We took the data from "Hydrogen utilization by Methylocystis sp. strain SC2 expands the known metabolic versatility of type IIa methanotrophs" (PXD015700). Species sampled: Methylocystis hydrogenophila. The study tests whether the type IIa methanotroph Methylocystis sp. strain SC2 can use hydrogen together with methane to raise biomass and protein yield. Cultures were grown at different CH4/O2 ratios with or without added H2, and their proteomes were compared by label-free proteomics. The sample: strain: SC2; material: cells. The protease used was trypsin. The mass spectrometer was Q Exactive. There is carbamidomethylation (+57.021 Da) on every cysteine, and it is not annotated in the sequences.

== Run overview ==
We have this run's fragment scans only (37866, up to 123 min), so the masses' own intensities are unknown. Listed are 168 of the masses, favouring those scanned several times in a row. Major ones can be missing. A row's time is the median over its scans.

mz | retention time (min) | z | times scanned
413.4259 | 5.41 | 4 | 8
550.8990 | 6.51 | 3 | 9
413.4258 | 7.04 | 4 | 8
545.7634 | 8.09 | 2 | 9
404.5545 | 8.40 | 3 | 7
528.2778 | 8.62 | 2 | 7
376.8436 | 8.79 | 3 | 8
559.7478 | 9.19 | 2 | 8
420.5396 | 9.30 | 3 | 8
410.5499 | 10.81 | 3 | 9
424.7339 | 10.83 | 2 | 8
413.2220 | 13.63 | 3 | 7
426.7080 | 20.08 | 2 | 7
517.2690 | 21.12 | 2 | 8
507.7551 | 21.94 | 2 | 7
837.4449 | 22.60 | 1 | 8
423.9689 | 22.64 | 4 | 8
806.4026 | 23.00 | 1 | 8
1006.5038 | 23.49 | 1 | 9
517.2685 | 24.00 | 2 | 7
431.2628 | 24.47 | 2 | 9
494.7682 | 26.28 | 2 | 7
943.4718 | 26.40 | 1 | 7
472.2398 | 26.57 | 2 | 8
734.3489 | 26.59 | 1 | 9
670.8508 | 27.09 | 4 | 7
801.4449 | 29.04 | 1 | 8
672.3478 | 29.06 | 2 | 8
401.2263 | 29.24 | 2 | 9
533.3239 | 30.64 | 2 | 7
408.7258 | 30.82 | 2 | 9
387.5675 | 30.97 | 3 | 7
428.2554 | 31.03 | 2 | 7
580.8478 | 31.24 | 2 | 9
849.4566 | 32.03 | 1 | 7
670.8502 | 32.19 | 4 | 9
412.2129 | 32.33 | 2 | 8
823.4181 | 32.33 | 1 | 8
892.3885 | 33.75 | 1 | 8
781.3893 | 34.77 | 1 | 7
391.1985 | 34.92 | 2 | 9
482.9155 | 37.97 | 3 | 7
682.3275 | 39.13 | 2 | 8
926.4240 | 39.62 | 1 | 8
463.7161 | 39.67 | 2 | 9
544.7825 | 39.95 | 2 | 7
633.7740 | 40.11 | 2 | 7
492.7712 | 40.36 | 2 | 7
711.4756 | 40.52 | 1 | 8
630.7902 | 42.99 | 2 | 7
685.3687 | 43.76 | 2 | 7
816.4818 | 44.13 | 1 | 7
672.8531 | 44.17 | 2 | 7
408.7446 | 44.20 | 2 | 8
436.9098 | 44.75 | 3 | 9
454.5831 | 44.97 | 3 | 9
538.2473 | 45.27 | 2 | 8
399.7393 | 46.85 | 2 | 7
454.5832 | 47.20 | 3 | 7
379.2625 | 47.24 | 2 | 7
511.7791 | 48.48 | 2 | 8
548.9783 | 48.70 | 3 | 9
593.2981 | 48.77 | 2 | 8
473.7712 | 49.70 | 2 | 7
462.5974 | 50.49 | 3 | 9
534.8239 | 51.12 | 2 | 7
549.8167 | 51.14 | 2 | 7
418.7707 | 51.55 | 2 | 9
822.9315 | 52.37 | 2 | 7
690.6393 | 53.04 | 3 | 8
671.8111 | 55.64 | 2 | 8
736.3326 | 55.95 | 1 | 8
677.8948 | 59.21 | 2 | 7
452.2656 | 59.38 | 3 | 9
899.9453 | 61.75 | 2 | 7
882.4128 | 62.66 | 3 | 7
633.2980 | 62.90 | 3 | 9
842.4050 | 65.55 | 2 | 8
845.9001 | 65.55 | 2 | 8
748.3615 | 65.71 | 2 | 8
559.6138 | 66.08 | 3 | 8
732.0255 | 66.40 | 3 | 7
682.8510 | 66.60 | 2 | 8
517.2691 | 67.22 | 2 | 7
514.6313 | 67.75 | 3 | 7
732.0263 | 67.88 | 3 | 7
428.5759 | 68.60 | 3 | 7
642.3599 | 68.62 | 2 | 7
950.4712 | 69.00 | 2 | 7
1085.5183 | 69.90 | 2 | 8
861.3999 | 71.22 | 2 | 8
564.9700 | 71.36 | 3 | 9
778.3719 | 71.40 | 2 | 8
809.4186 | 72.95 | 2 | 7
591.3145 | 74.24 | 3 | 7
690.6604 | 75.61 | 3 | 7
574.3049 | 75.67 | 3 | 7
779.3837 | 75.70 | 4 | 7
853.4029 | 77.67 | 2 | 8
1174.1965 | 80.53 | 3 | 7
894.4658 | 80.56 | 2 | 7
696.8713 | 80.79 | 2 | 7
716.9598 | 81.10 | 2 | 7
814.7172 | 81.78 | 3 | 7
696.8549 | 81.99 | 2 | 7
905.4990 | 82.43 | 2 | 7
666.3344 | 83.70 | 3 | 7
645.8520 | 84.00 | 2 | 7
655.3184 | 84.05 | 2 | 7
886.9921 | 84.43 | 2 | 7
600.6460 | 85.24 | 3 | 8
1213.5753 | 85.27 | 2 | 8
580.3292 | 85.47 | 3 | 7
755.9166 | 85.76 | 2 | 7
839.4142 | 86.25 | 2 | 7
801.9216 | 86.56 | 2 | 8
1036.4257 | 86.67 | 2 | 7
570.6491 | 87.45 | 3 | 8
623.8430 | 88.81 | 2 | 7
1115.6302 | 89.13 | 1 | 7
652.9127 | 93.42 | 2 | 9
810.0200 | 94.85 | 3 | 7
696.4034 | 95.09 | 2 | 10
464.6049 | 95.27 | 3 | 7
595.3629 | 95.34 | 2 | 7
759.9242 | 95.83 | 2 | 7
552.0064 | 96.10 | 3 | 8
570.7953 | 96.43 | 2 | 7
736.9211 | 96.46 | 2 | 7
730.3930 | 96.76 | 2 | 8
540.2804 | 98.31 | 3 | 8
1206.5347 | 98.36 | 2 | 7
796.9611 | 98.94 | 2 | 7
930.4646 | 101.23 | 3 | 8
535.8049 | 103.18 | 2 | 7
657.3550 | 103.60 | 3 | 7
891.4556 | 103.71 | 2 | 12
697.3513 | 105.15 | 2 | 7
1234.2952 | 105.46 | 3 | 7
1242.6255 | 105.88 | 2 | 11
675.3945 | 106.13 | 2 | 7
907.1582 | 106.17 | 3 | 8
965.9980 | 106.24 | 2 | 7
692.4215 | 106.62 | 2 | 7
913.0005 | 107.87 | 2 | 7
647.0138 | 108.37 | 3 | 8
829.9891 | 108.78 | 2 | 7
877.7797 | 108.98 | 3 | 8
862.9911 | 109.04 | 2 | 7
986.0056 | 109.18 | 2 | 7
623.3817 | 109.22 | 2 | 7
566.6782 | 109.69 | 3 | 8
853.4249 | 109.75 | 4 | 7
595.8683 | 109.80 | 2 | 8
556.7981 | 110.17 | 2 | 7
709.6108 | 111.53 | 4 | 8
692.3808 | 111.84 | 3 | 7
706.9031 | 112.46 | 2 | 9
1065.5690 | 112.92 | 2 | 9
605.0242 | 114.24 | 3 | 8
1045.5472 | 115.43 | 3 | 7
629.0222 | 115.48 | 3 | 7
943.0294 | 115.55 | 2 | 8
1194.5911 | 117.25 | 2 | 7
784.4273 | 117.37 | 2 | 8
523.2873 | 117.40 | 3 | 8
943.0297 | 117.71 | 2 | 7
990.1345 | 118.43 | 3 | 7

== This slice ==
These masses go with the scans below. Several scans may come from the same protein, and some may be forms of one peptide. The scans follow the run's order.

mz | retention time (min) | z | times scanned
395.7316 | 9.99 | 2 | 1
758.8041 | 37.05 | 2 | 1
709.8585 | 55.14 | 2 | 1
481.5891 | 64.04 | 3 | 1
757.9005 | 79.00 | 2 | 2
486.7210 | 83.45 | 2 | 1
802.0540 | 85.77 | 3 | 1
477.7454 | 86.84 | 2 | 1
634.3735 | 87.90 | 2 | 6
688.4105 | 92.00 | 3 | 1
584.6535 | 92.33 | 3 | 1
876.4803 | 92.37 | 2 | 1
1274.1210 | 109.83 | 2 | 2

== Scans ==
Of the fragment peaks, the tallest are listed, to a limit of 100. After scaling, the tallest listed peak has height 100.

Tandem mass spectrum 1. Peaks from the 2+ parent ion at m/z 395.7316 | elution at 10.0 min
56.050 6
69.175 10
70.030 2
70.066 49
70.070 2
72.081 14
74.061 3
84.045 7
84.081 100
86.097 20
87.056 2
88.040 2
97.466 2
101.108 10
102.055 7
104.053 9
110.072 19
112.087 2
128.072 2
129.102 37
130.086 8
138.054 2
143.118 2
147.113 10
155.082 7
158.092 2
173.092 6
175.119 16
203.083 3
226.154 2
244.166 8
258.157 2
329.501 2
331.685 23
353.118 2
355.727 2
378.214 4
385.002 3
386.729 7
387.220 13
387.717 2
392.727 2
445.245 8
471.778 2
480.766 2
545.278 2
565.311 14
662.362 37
Ion assignments: -
Peptide call: unidentified

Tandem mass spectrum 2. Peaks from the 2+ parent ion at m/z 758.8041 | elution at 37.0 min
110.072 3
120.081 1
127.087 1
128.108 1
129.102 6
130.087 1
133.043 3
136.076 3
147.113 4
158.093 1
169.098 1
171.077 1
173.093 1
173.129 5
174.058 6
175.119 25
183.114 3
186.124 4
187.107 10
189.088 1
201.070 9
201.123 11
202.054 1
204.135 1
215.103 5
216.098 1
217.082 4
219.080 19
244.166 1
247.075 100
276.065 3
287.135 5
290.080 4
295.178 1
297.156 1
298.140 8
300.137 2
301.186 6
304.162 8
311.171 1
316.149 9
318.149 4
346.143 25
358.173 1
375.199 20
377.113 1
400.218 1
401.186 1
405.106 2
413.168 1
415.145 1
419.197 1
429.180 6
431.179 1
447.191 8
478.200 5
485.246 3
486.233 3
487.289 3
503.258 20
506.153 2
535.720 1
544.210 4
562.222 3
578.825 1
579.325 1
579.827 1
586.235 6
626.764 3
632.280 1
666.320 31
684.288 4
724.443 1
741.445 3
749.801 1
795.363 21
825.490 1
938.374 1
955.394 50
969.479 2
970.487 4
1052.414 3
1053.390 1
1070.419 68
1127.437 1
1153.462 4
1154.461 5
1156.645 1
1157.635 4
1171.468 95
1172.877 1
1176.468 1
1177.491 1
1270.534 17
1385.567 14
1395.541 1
Ion assignments: 175.119 (y1 +R), 304.162 (y2 +E), 375.199 (y3 +A), 503.258 (y4 +Q), 666.320 (y5 +Y), 795.363 (y6 +E), 955.394 (y7 +C), 478.200 (y7++), 1070.419 (y8 +D), 535.720 (y8++), 1171.468 (y9 +T), 586.235 (y9++), 1270.534 (y10 +V), 1385.567 (y11 +D), 247.075 (b2 +MD), 346.143 (b3 +V), 447.191 (b4 +T), 562.222 (b5 +D), 158.093 (y1-NH3), 287.135 (y2-NH3), 358.173 (y3-NH3), 485.246 (y4-H2O), 486.233 (y4-NH3), 938.374 (y7-NH3), 1052.414 (y8-H2O), 1053.390 (y8-NH3), 1153.462 (y9-H2O), 626.764 (y10-H2O++), 429.180 (b4-H2O), 544.210 (b5-H2O), 219.080 (a2), 318.149 (a3), 419.197 (a4), 749.801 (prec-H2O++), 173.129 (VT-CO internal), 183.114 (VT-H2O internal), 187.107 (DV-CO internal), 189.088 (TD-CO internal), 201.123 (VT internal), 215.103 (DV internal), 217.082 (TD internal), 276.065 (DC internal), 290.080 (CE internal), 298.140 (DVT-H2O internal), 316.149 (DVT internal), 377.113 (TDC internal), 405.106 (DCE internal), 431.179 (DVTD internal), 506.153 (TDCE internal), 133.043 (immonium C(cam)), 136.076 (immonium Y), 1154.461 (y9-H2O isotope)
Peptide call: MDVTDCEYQAER, 0.99

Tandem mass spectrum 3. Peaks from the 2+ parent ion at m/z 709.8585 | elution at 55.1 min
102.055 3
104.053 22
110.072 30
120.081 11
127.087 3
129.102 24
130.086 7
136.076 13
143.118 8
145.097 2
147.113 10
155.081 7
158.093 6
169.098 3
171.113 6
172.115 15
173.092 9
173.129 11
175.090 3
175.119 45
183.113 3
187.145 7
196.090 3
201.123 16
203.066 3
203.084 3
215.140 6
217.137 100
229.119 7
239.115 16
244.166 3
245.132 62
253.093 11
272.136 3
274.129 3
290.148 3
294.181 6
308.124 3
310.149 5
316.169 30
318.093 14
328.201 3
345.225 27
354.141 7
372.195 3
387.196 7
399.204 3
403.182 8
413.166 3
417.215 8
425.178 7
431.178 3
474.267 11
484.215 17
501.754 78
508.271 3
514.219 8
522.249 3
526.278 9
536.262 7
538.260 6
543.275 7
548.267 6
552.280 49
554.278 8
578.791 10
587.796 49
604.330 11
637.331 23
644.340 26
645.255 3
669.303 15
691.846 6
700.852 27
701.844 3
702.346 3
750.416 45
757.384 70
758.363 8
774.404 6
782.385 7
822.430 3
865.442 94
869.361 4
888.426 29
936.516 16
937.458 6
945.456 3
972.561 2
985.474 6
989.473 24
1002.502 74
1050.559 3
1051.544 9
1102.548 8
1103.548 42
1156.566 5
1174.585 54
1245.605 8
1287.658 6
Ion assignments: 175.119 (y1 +R), 345.225 (y3 +GI), 474.267 (y4 +E), 637.331 (y5 +Y), 750.416 (y6 +L), 865.442 (y7 +D), 1002.502 (y8 +H), 501.754 (y8++), 1103.548 (y9 +T), 552.280 (y9++), 1174.585 (y10 +A), 587.796 (y10++), 644.340 (y11++ +L), 245.132 (b2 +ML), 316.169 (b3 +A), 417.215 (b4 +T), 554.278 (b5 +H), 669.303 (b6 +D), 782.385 (b7 +L), 945.456 (b8 +Y), 158.093 (y1-NH3), 328.201 (y3-NH3), 985.474 (y8-NH3), 543.275 (y9-H2O++), 1156.566 (y10-H2O), 578.791 (y10-H2O++), 399.204 (b4-H2O), 536.262 (b5-H2O), 217.137 (a2), 526.278 (a5), 700.852 (prec-H2O++), 143.118 (GI-CO internal), 145.097 (AT-CO internal), 155.081 (AT-H2O internal), 171.113 (GI internal), 173.092 (AT internal), 201.123 (DL-CO internal), 229.119 (DL internal), 239.115 (TH internal), 253.093 (HD internal), 310.149 (ATH internal), 354.141 (THD internal), 425.178 (ATHD internal), 102.055 (immonium E), 104.053 (immonium M), 110.072 (immonium H), 136.076 (immonium Y)
Peptide call: MLATHDLYEGIR, 0.99

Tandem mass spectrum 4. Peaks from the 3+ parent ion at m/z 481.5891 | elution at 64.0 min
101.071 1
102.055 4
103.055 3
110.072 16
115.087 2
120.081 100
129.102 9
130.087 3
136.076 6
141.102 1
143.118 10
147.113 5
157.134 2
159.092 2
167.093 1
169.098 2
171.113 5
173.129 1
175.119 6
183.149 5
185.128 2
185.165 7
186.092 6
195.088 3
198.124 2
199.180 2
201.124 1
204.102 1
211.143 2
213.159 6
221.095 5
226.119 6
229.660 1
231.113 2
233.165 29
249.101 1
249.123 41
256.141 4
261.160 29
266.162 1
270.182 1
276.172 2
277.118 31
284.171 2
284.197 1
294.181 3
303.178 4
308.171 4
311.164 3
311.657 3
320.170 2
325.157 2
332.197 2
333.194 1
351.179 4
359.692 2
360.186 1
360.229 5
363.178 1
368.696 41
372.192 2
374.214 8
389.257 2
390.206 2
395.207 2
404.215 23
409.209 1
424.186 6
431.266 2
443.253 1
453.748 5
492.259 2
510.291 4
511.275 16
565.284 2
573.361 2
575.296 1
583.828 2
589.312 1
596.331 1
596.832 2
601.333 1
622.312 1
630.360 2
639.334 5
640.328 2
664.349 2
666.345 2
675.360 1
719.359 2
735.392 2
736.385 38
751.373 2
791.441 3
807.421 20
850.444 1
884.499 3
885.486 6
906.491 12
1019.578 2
Ion assignments: 175.119 (y1 +R), 303.178 (y3 +GA), 374.214 (y4 +A), 511.275 (y5 +H), 256.141 (y5++), 639.334 (y6 +Q), 320.170 (y6++), 736.385 (y7 +P), 368.696 (y7++), 807.421 (y8 +A), 404.215 (y8++), 906.491 (y9 +V), 453.748 (y9++), 1019.578 (y10 +L), 510.291 (y10++), 583.828 (y11++ +F), 277.118 (b2 +FE), 424.186 (b3 +F), 622.312 (y6-NH3), 311.657 (y6-NH3++), 719.359 (y7-NH3), 360.186 (y7-NH3++), 249.123 (a2), 141.102 (AP-CO internal), 143.118 (VA-CO internal), 169.098 (AP internal), 171.113 (VA internal), 185.165 (LV-CO internal), 198.124 (PQ-CO internal), 213.159 (LV internal), 226.119 (PQ internal), 233.165 (FL-CO internal), 261.160 (FL internal), 284.197 (LVA internal), 360.229 (FLV internal), 363.178 (PQH internal), 372.192 (EFL-H2O internal), 390.206 (EFL internal), 431.266 (FLVA internal), 101.071 (immonium Q), 102.055 (immonium E), 110.072 (immonium H), 120.081 (immonium F)
Peptide call: FEFLVAPQHAGAR, 0.99

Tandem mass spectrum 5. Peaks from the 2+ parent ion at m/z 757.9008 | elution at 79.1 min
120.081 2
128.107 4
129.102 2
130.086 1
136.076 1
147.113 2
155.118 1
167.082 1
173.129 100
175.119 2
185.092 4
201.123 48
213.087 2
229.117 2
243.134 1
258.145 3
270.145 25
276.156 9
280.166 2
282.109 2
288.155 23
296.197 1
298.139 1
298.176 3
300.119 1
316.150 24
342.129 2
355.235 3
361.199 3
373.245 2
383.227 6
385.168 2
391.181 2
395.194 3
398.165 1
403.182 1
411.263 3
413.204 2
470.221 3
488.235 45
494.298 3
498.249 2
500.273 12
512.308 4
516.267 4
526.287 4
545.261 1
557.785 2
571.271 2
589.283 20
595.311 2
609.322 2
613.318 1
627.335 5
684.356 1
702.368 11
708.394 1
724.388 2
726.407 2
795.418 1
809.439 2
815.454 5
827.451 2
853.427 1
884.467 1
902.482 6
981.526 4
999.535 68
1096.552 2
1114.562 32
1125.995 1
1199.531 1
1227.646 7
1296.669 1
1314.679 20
Ion assignments: 147.113 (y1 +K), 276.156 (y2 +E), 391.181 (y3 +D), 488.235 (y4 +P), 589.283 (y5 +T), 702.368 (y6 +L), 815.454 (y7 +L), 902.482 (y8 +S), 999.535 (y9 +P), 500.273 (y9++), 1114.562 (y10 +D), 557.785 (y10++), 1227.646 (y11 +I), 1314.679 (y12 +S), 201.123 (b2 +SI), 288.155 (b3 +S), 516.267 (b5 +ID), 613.318 (b6 +P), 129.102 (y1-H2O), 130.086 (y1-NH3), 258.145 (y2-H2O), 470.221 (y4-H2O), 571.271 (y5-H2O), 684.356 (y6-H2O), 884.467 (y8-H2O), 981.526 (y9-H2O), 1096.552 (y10-H2O), 1296.669 (y12-H2O), 270.145 (b3-H2O), 383.227 (b4-H2O), 595.311 (b6-H2O), 795.418 (b8-H2O), 173.129 (a2), 167.082 (PS-H2O internal), 185.092 (PS internal), 213.087 (DP internal), 229.117 (ID internal), 280.166 (PSL-H2O internal), 282.109 (DPS-H2O internal), 298.139 (SID-H2O internal), 298.176 (PSL internal), 300.119 (DPS internal), 316.150 (SID internal), 342.129 (PDE internal), 411.263 (PSLL internal), 413.204 (SIDP internal), 512.308 (PSLLT internal)
Peptide call: SISIDPSLLTPDEK, 0.99

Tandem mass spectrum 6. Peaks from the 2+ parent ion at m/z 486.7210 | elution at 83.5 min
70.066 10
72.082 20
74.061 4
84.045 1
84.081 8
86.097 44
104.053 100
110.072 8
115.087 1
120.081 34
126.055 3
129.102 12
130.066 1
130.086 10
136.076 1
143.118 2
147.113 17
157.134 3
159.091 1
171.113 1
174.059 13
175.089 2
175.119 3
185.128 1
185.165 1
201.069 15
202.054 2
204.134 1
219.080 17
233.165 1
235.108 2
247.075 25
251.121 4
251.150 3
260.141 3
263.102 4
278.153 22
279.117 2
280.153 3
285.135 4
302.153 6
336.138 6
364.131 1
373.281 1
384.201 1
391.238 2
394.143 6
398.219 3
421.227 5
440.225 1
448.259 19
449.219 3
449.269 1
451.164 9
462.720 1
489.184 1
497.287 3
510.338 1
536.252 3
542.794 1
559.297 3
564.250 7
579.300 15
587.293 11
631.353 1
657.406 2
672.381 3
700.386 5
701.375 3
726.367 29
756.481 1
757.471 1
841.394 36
Ion assignments: 147.113 (y1 +K), 278.153 (y2 +M), 391.238 (y3 +L), 448.259 (y4 +G), 579.300 (y5 +M), 726.367 (y6 +F), 841.394 (y7 +D), 247.075 (b2 +MD), 394.143 (b3 +F), 129.102 (y1-H2O), 130.086 (y1-NH3), 260.141 (y2-H2O), 219.080 (a2), 143.118 (GL-CO internal), 171.113 (GL internal), 235.108 (DF-CO internal), 251.121 (FM-CO internal), 263.102 (DF internal), 279.117 (FM internal), 302.153 (MGL internal), 336.138 (FMG internal), 449.219 (FMGL internal), 451.164 (DFMG internal), 84.081 (immonium K-NH3), 86.097 (immonium L/I), 104.053 (immonium M), 120.081 (immonium F)
Peptide call: MDFMGLMK, 0.99

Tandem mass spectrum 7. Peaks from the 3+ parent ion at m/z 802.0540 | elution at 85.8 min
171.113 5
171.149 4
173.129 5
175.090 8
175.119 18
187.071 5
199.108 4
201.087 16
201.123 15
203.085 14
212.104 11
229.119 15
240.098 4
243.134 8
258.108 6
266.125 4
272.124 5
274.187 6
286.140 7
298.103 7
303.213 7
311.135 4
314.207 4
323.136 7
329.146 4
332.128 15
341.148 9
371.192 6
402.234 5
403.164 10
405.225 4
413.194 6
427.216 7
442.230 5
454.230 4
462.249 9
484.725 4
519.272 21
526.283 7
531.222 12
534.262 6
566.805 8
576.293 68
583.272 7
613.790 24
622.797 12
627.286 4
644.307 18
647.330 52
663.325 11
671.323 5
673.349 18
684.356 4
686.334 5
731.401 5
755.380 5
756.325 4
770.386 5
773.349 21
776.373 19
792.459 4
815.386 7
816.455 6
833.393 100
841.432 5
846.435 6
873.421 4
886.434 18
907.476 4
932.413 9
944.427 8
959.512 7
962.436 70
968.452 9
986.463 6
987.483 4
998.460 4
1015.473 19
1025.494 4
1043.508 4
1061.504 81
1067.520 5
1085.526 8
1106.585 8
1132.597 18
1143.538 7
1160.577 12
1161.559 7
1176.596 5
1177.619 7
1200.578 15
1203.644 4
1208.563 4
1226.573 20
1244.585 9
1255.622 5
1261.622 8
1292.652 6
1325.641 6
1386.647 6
Ion assignments: 175.119 (y1 +R), 274.187 (y2 +V), 405.225 (y3 +M), 462.249 (y4 +G), 519.272 (y5 +G), 576.293 (y6 +G), 647.330 (y7 +A), 776.373 (y8 +E), 833.393 (y9 +G), 962.436 (y10 +E), 1061.504 (y11 +V), 1160.577 (y12 +V), 1261.622 (y13 +T), 203.085 (b2 +MA), 332.128 (b3 +E), 403.164 (b4 +A), 531.222 (b5 +Q), 644.307 (b6 +L), 773.349 (b7 +E), 886.434 (b8 +L), 1015.473 (b9 +E), 1143.538 (b10 +Q), 1244.585 (b11 +T), 815.386 (y9-H2O), 944.427 (y10-H2O), 622.797 (y13-NH3++), 686.334 (y14-H2O++), 627.286 (b6-NH3), 756.325 (b7-NH3), 1226.573 (b11-H2O), 1325.641 (b12-H2O), 175.090 (a2), 987.483 (a9), 173.129 (TV-CO internal), 187.071 (EG internal), 201.087 (AE internal), 201.123 (TV internal), 229.119 (VE internal), 240.098 (EQ-H2O internal), 243.134 (LE internal), 258.108 (EQ internal), 272.124 (AEA internal), 286.140 (VEG internal), 311.135 (EAQ-H2O internal), 329.146 (EAQ internal), 371.192 (QLE internal), 442.230 (EAQL internal)
Peptide call: MAEAQLELEQTVVEGEAGGGMVR, 0.99

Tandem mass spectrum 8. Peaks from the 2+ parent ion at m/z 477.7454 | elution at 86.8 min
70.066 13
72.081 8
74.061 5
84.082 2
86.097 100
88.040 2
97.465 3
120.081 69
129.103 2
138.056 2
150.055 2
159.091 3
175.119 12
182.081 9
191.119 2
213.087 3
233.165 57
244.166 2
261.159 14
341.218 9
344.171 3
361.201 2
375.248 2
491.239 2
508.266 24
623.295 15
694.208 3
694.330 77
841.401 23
Ion assignments: 175.119 (y1 +R), 361.201 (y2 +W), 508.266 (y3 +F), 623.295 (y4 +D), 694.330 (y5 +A), 841.401 (y6 +F), 261.159 (b2 +LF), 344.171 (y2-NH3), 491.239 (y3-NH3), 233.165 (a2), 86.097 (immonium L/I), 88.040 (immonium D), 120.081 (immonium F), 159.091 (immonium W)
Peptide call: LFADFWR, 0.99

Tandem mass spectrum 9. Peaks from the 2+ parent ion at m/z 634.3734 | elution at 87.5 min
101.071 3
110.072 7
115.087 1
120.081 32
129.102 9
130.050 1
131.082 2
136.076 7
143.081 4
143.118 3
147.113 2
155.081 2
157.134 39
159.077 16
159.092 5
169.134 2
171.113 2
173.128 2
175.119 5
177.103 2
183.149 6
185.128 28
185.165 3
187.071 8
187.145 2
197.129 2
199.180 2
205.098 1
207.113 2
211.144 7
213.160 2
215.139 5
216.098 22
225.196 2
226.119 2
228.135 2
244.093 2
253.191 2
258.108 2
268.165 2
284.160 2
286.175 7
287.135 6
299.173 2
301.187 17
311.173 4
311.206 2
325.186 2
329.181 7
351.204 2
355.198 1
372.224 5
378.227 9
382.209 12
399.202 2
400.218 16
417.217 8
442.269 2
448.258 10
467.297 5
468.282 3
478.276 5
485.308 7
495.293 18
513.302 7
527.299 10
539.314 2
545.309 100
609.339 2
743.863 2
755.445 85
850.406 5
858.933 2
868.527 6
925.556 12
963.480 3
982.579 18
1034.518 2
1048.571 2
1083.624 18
Ion assignments: 147.113 (y1 +K), 351.204 (y3 +GF), 448.258 (y4 +P), 545.309 (y5 +P), 755.445 (y7 +PL), 378.227 (y7++), 868.527 (y8 +L), 925.556 (y9 +G), 982.579 (y10 +G), 1083.624 (y11 +T), 185.128 (b2 +AL), 286.175 (b3 +T), 400.218 (b5 +GG), 513.302 (b6 +L), 129.102 (y1-H2O), 268.165 (b3-H2O), 325.186 (b4-H2O), 382.209 (b5-H2O), 495.293 (b6-H2O), 157.134 (a2), 372.224 (a5), 485.308 (a6), 131.082 (TG-CO internal), 143.118 (GL-CO internal), 155.081 (PG internal), 159.077 (TG internal), 171.113 (GL internal), 177.103 (GF-CO internal), 183.149 (LP-CO internal), 187.145 (LT-CO internal), 197.129 (LT-H2O internal), 205.098 (GF internal), 211.144 (LP internal), 215.139 (LT internal), 216.098 (TGG internal), 228.135 (GGL internal), 329.181 (LTGG internal), 399.202 (PPGF internal), 609.339 (PLPPGF internal), 120.081 (immonium F)
Peptide call: ALTGGLPLPPGFK, 0.99

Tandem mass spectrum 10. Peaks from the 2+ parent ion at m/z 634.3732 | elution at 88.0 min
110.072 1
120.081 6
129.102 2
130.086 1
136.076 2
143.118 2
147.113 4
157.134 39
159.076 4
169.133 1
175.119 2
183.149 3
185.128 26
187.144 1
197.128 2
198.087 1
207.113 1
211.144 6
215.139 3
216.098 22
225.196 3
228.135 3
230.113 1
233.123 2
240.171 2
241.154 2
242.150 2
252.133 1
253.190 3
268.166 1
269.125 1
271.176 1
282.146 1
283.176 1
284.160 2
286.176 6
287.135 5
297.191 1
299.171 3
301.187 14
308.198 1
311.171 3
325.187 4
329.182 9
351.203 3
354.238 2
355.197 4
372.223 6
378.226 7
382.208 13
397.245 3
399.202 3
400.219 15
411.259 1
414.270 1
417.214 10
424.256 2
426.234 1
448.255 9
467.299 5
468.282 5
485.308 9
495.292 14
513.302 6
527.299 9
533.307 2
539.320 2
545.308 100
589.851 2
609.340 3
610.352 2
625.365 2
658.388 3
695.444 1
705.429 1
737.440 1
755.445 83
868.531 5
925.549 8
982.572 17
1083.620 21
Same precursor as scan 9. Shared peaks include that scan's y4, y5, y7, y7++, y8, y9, y10 and y11.
Ion assignments: 147.113 (y1 +K), 351.203 (y3 +GF), 448.255 (y4 +P), 545.308 (y5 +P), 658.388 (y6 +L), 755.445 (y7 +P), 378.226 (y7++), 868.531 (y8 +L), 925.549 (y9 +G), 982.572 (y10 +G), 1083.620 (y11 +T), 185.128 (b2 +AL), 286.176 (b3 +T), 400.219 (b5 +GG), 513.302 (b6 +L), 610.352 (b7 +P), 129.102 (y1-H2O), 130.086 (y1-NH3), 533.307 (y11-H2O++), 589.851 (y12-H2O++), 268.166 (b3-H2O), 325.187 (b4-H2O), 382.208 (b5-H2O), 495.292 (b6-H2O), 705.429 (b8-H2O), 157.134 (a2), 372.223 (a5), 485.308 (a6), 625.365 (prec-H2O++), 159.076 (TG internal), 183.149 (LP-CO internal), 187.144 (LT-CO internal), 197.128 (LT-H2O internal), 198.087 (TGG-H2O internal), 211.144 (LP internal), 215.139 (LT internal), 216.098 (TGG internal), 228.135 (GGL internal), 252.133 (PPG internal), 308.198 (PLP internal), 329.182 (LTGG internal), 399.202 (PPGF internal), 609.340 (PLPPGF internal), 120.081 (immonium F)
Peptide call: ALTGGLPLPPGFK, 0.99

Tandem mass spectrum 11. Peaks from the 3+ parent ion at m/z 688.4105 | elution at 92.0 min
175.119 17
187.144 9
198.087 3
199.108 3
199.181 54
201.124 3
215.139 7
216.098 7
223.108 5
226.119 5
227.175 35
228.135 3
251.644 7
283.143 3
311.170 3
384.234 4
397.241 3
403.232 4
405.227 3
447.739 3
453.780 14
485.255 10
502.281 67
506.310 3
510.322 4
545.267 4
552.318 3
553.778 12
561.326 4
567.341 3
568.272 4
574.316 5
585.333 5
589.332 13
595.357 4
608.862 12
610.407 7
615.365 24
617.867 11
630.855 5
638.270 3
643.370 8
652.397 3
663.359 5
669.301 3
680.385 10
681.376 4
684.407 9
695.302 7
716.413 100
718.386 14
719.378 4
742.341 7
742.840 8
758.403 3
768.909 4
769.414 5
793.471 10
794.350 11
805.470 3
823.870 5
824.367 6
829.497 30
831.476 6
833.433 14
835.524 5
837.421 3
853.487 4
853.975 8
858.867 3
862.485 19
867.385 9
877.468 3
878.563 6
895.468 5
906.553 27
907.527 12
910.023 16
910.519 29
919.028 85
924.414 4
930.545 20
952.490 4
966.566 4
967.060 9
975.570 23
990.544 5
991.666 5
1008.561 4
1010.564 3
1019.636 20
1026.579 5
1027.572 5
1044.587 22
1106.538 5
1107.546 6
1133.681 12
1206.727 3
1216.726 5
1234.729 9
Ion assignments: 175.119 (y1 +R), 405.227 (y3 +MV), 502.281 (y4 +P), 251.644 (y4++), 615.365 (y5 +L), 716.413 (y6 +T), 829.497 (y7 +L), 930.545 (y8 +T), 1044.587 (y9 +N), 805.470 (y14++), 862.485 (y15++ +N), 919.028 (y16++ +L), 975.570 (y17++ +L), 227.175 (b2 +IL), 610.407 (b5 +LNR), 906.553 (b8 +PQA), 453.780 (b8++), 1019.636 (b9 +L), 510.322 (b9++), 1133.681 (b10 +N), 567.341 (b10++), 1234.729 (b11 +T), 617.867 (b11++), 485.255 (y4-NH3), 1026.579 (y9-H2O), 853.487 (y15-H2O++), 853.975 (y15-NH3++), 910.023 (y16-H2O++), 910.519 (y16-NH3++), 966.566 (y17-H2O++), 967.060 (y17-NH3++), 1216.726 (b11-H2O), 608.862 (b11-H2O++), 199.181 (a2), 878.563 (a8), 1206.727 (a11), 187.144 (TL-CO internal), 198.087 (NT-H2O internal), 215.139 (TL internal), 216.098 (NT internal), 226.119 (PQ internal), 228.135 (LN internal), 384.234 (LNR internal)
Peptide call: ILLNRPQALNTLTLPMVR, 0.99

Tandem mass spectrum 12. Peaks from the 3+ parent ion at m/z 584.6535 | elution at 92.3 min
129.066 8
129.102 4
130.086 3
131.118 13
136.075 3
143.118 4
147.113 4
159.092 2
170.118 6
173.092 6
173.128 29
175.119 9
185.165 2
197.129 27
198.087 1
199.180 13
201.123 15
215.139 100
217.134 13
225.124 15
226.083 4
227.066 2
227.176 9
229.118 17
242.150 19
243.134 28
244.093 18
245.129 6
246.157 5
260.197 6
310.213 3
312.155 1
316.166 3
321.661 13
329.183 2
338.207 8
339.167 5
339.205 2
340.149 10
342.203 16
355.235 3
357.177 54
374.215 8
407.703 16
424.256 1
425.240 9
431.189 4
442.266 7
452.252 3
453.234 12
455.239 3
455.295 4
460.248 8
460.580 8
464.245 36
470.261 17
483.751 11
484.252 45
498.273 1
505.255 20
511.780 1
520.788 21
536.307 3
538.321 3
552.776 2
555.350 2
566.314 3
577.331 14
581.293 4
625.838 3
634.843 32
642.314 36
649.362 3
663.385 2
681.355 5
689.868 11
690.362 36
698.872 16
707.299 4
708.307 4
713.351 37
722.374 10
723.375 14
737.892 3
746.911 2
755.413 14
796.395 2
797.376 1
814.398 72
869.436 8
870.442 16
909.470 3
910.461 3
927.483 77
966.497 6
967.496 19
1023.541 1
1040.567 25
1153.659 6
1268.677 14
Ion assignments: 175.119 (y1 +R), 246.157 (y2 +A), 374.215 (y3 +Q), 505.255 (y4 +M), 642.314 (y5 +H), 321.661 (y5++), 713.351 (y6 +A), 357.177 (y6++), 814.398 (y7 +T), 407.703 (y7++), 927.483 (y8 +L), 464.245 (y8++), 1040.567 (y9 +I), 520.788 (y9++), 1153.659 (y10 +L), 577.331 (y10++), 1268.677 (y11 +D), 634.843 (y11++), 698.872 (y12++ +Q), 755.413 (y13++ +L), 243.134 (b2 +EI), 689.868 (b12++), 796.395 (y7-H2O), 797.376 (y7-NH3), 909.470 (y8-H2O), 910.461 (y8-NH3), 455.239 (y8-H2O++), 1023.541 (y9-NH3), 511.780 (y9-H2O++), 625.838 (y11-H2O++), 690.362 (y12-NH3++), 225.124 (b2-H2O), 338.207 (b3-H2O), 581.293 (b5-H2O), 681.355 (b12-NH3++), 215.139 (a2), 173.092 (TA internal), 199.180 (IL-CO internal), 201.123 (DL-CO internal), 227.176 (IL internal), 229.118 (DL internal), 242.150 (LQ internal), 244.093 (QD internal), 342.203 (DLI internal), 355.235 (ILQ internal), 470.261 (ILQD internal)
Peptide call: EILQDLILTAHMQAR, 0.99

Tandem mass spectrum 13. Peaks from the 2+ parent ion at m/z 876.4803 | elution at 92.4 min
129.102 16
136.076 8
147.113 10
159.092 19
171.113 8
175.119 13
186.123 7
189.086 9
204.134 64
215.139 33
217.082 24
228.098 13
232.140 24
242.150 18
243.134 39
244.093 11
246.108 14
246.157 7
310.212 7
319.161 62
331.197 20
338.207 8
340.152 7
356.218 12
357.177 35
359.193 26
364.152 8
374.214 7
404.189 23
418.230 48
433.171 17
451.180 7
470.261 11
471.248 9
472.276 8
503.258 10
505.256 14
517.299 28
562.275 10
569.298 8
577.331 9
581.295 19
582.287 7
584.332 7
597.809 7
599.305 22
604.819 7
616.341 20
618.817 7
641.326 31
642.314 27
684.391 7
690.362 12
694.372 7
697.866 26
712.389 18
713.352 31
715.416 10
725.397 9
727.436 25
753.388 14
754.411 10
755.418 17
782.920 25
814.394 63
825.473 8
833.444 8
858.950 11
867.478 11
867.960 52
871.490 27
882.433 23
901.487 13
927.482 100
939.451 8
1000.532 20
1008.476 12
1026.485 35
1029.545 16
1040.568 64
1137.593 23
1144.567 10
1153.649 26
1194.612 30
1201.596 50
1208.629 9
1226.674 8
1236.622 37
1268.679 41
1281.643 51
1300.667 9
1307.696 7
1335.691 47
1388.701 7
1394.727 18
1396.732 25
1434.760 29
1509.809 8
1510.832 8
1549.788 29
The same neutral mass as scan 12, in a different charge state and at about the same time. Recurring here: scan 12's y6, y7, y8, y9, y10, y10++, y11 and y13++.
Ion assignments: 175.119 (y1 +R), 246.157 (y2 +A), 374.214 (y3 +Q), 505.256 (y4 +M), 642.314 (y5 +H), 713.352 (y6 +A), 814.394 (y7 +T), 927.482 (y8 +L), 1040.568 (y9 +I), 1153.649 (y10 +L), 577.331 (y10++), 1268.679 (y11 +D), 1396.732 (y12 +Q), 1509.809 (y13 +L), 755.418 (y13++), 243.134 (b2 +EI), 356.218 (b3 +L), 599.305 (b5 +QD), 712.389 (b6 +L), 825.473 (b7 +I), 690.362 (y12-NH3++), 338.207 (b3-H2O), 581.295 (b5-H2O), 694.372 (b6-H2O), 215.139 (a2), 684.391 (a6), 867.478 (prec-H2O++), 867.960 (prec-NH3++), 357.177 (LQD internal), 470.261 (ILQD internal)
Peptide call: EILQDLILTAHMQAR, 0.99

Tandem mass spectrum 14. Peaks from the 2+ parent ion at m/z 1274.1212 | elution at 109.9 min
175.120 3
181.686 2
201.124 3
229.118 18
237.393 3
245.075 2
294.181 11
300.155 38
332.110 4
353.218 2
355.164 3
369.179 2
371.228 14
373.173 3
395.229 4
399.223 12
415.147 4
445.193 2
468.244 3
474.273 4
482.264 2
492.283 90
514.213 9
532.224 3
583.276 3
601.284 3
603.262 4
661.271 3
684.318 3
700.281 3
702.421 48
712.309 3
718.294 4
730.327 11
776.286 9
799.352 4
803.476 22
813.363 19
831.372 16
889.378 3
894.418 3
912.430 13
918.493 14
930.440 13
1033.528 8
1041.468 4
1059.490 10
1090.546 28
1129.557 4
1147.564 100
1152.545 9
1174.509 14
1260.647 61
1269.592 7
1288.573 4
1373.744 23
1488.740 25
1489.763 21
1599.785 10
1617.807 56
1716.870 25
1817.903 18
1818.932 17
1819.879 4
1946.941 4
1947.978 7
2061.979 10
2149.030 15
Ion assignments: 294.181 (y2 +FK), 1147.564 (y11), 1260.647 (y12 +L), 1373.744 (y13 +I), 1617.807 (y15 +ED), 1716.870 (y16 +V), 1817.903 (y17 +T), 1946.941 (y18 +E), 2061.979 (y19 +D), 2149.030 (y20 +S), 229.118 (b2 +LD), 300.155 (b3 +A), 399.223 (b4 +V), 601.284 (b6 +SD), 730.327 (b7 +E), 831.372 (b8 +T), 930.440 (b9 +V), 1059.490 (b10 +E), 1174.509 (b11 +D), 1129.557 (y11-H2O), 1599.785 (y15-H2O), 468.244 (b5-H2O), 583.276 (b6-H2O), 712.309 (b7-H2O), 813.363 (b8-H2O), 912.430 (b9-H2O), 1041.468 (b10-H2O), 1269.592 (b12-H2O), 201.124 (a2), 371.228 (a4), 245.075 (DE internal), 332.110 (SDE internal), 373.173 (DAVS internal), 395.229 (PLP[Oxidation]A internal), 445.193 (DETV internal)
Peptide call: LDAVSDETVEDILAGDDTPLP[Oxidation]AFK, 0.35; or LDAVSDETVEDILAGDDTP[Oxidation]LPAFK, 0.35
The site of the modification is ambiguous.

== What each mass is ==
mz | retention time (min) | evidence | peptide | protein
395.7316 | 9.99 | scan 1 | unknown | -
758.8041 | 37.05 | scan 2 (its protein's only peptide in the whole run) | MDVTDCEYQAER | Uncharacterized protein (A0A3G8M955) (rests on one peptide)
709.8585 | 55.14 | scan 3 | MLATHDLYEGIR | 3-hydroxyisobutyryl-CoA hydrolase (A0A3G8M7J0)
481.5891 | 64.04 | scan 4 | FEFLVAPQHAGAR | Pseudouridine synthase (A0A3G8M0F8)
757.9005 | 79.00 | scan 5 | SISIDPSLLTPDEK | Nucleoid-associated protein F7D13_14305 (A0ABX6EMT7)
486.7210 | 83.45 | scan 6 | MDFMGLMK | Nucleoid-associated protein F7D13_14305 (A0ABX6EMT7)
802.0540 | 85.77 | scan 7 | MAEAQLELEQTVVEGEAGGGMVR | Nucleoid-associated protein F7D13_14305 (A0ABX6EMT7)
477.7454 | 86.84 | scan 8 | LFADFWR | 3-hydroxyisobutyryl-CoA hydrolase (A0A3G8M7J0)
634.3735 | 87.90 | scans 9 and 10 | ALTGGLPLPPGFK | Nucleoid-associated protein F7D13_14305 (A0ABX6EMT7)
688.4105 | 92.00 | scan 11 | ILLNRPQALNTLTLPMVR | 3-hydroxyisobutyryl-CoA hydrolase (A0A3G8M7J0)
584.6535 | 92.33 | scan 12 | EILQDLILTAHMQAR | Nucleoid-associated protein F7D13_14305 (A0ABX6EMT7)
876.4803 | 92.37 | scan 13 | EILQDLILTAHMQAR | Nucleoid-associated protein F7D13_14305 (A0ABX6EMT7)
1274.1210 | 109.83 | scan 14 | LDAVSDETVEDILAGDDTPLP[Oxidation]AFK (only a guess) | 3-hydroxyisobutyryl-CoA hydrolase (A0A3G8M7J0), if the peptide is right

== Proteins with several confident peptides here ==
- Scans 3, 8 and 11: 3 peptides of 3-hydroxyisobutyryl-CoA hydrolase (EHO51_11175, A0A3G8M7J0, Methylocystis rosea). These scans cover residues 14-31, 78-84 and 294-305 of its 357 residues. Scan 14 may belong here too.
- Scans 5, 6, 7, 9, 10, 12 and 13: 5 peptides of Nucleoid-associated protein F7D13_14305 (F7D13_14305, A0ABX6EMT7, Methylocystis rosea). These scans cover residues 1-8, 17-39, 50-78 and 91-103 of its 106 residues.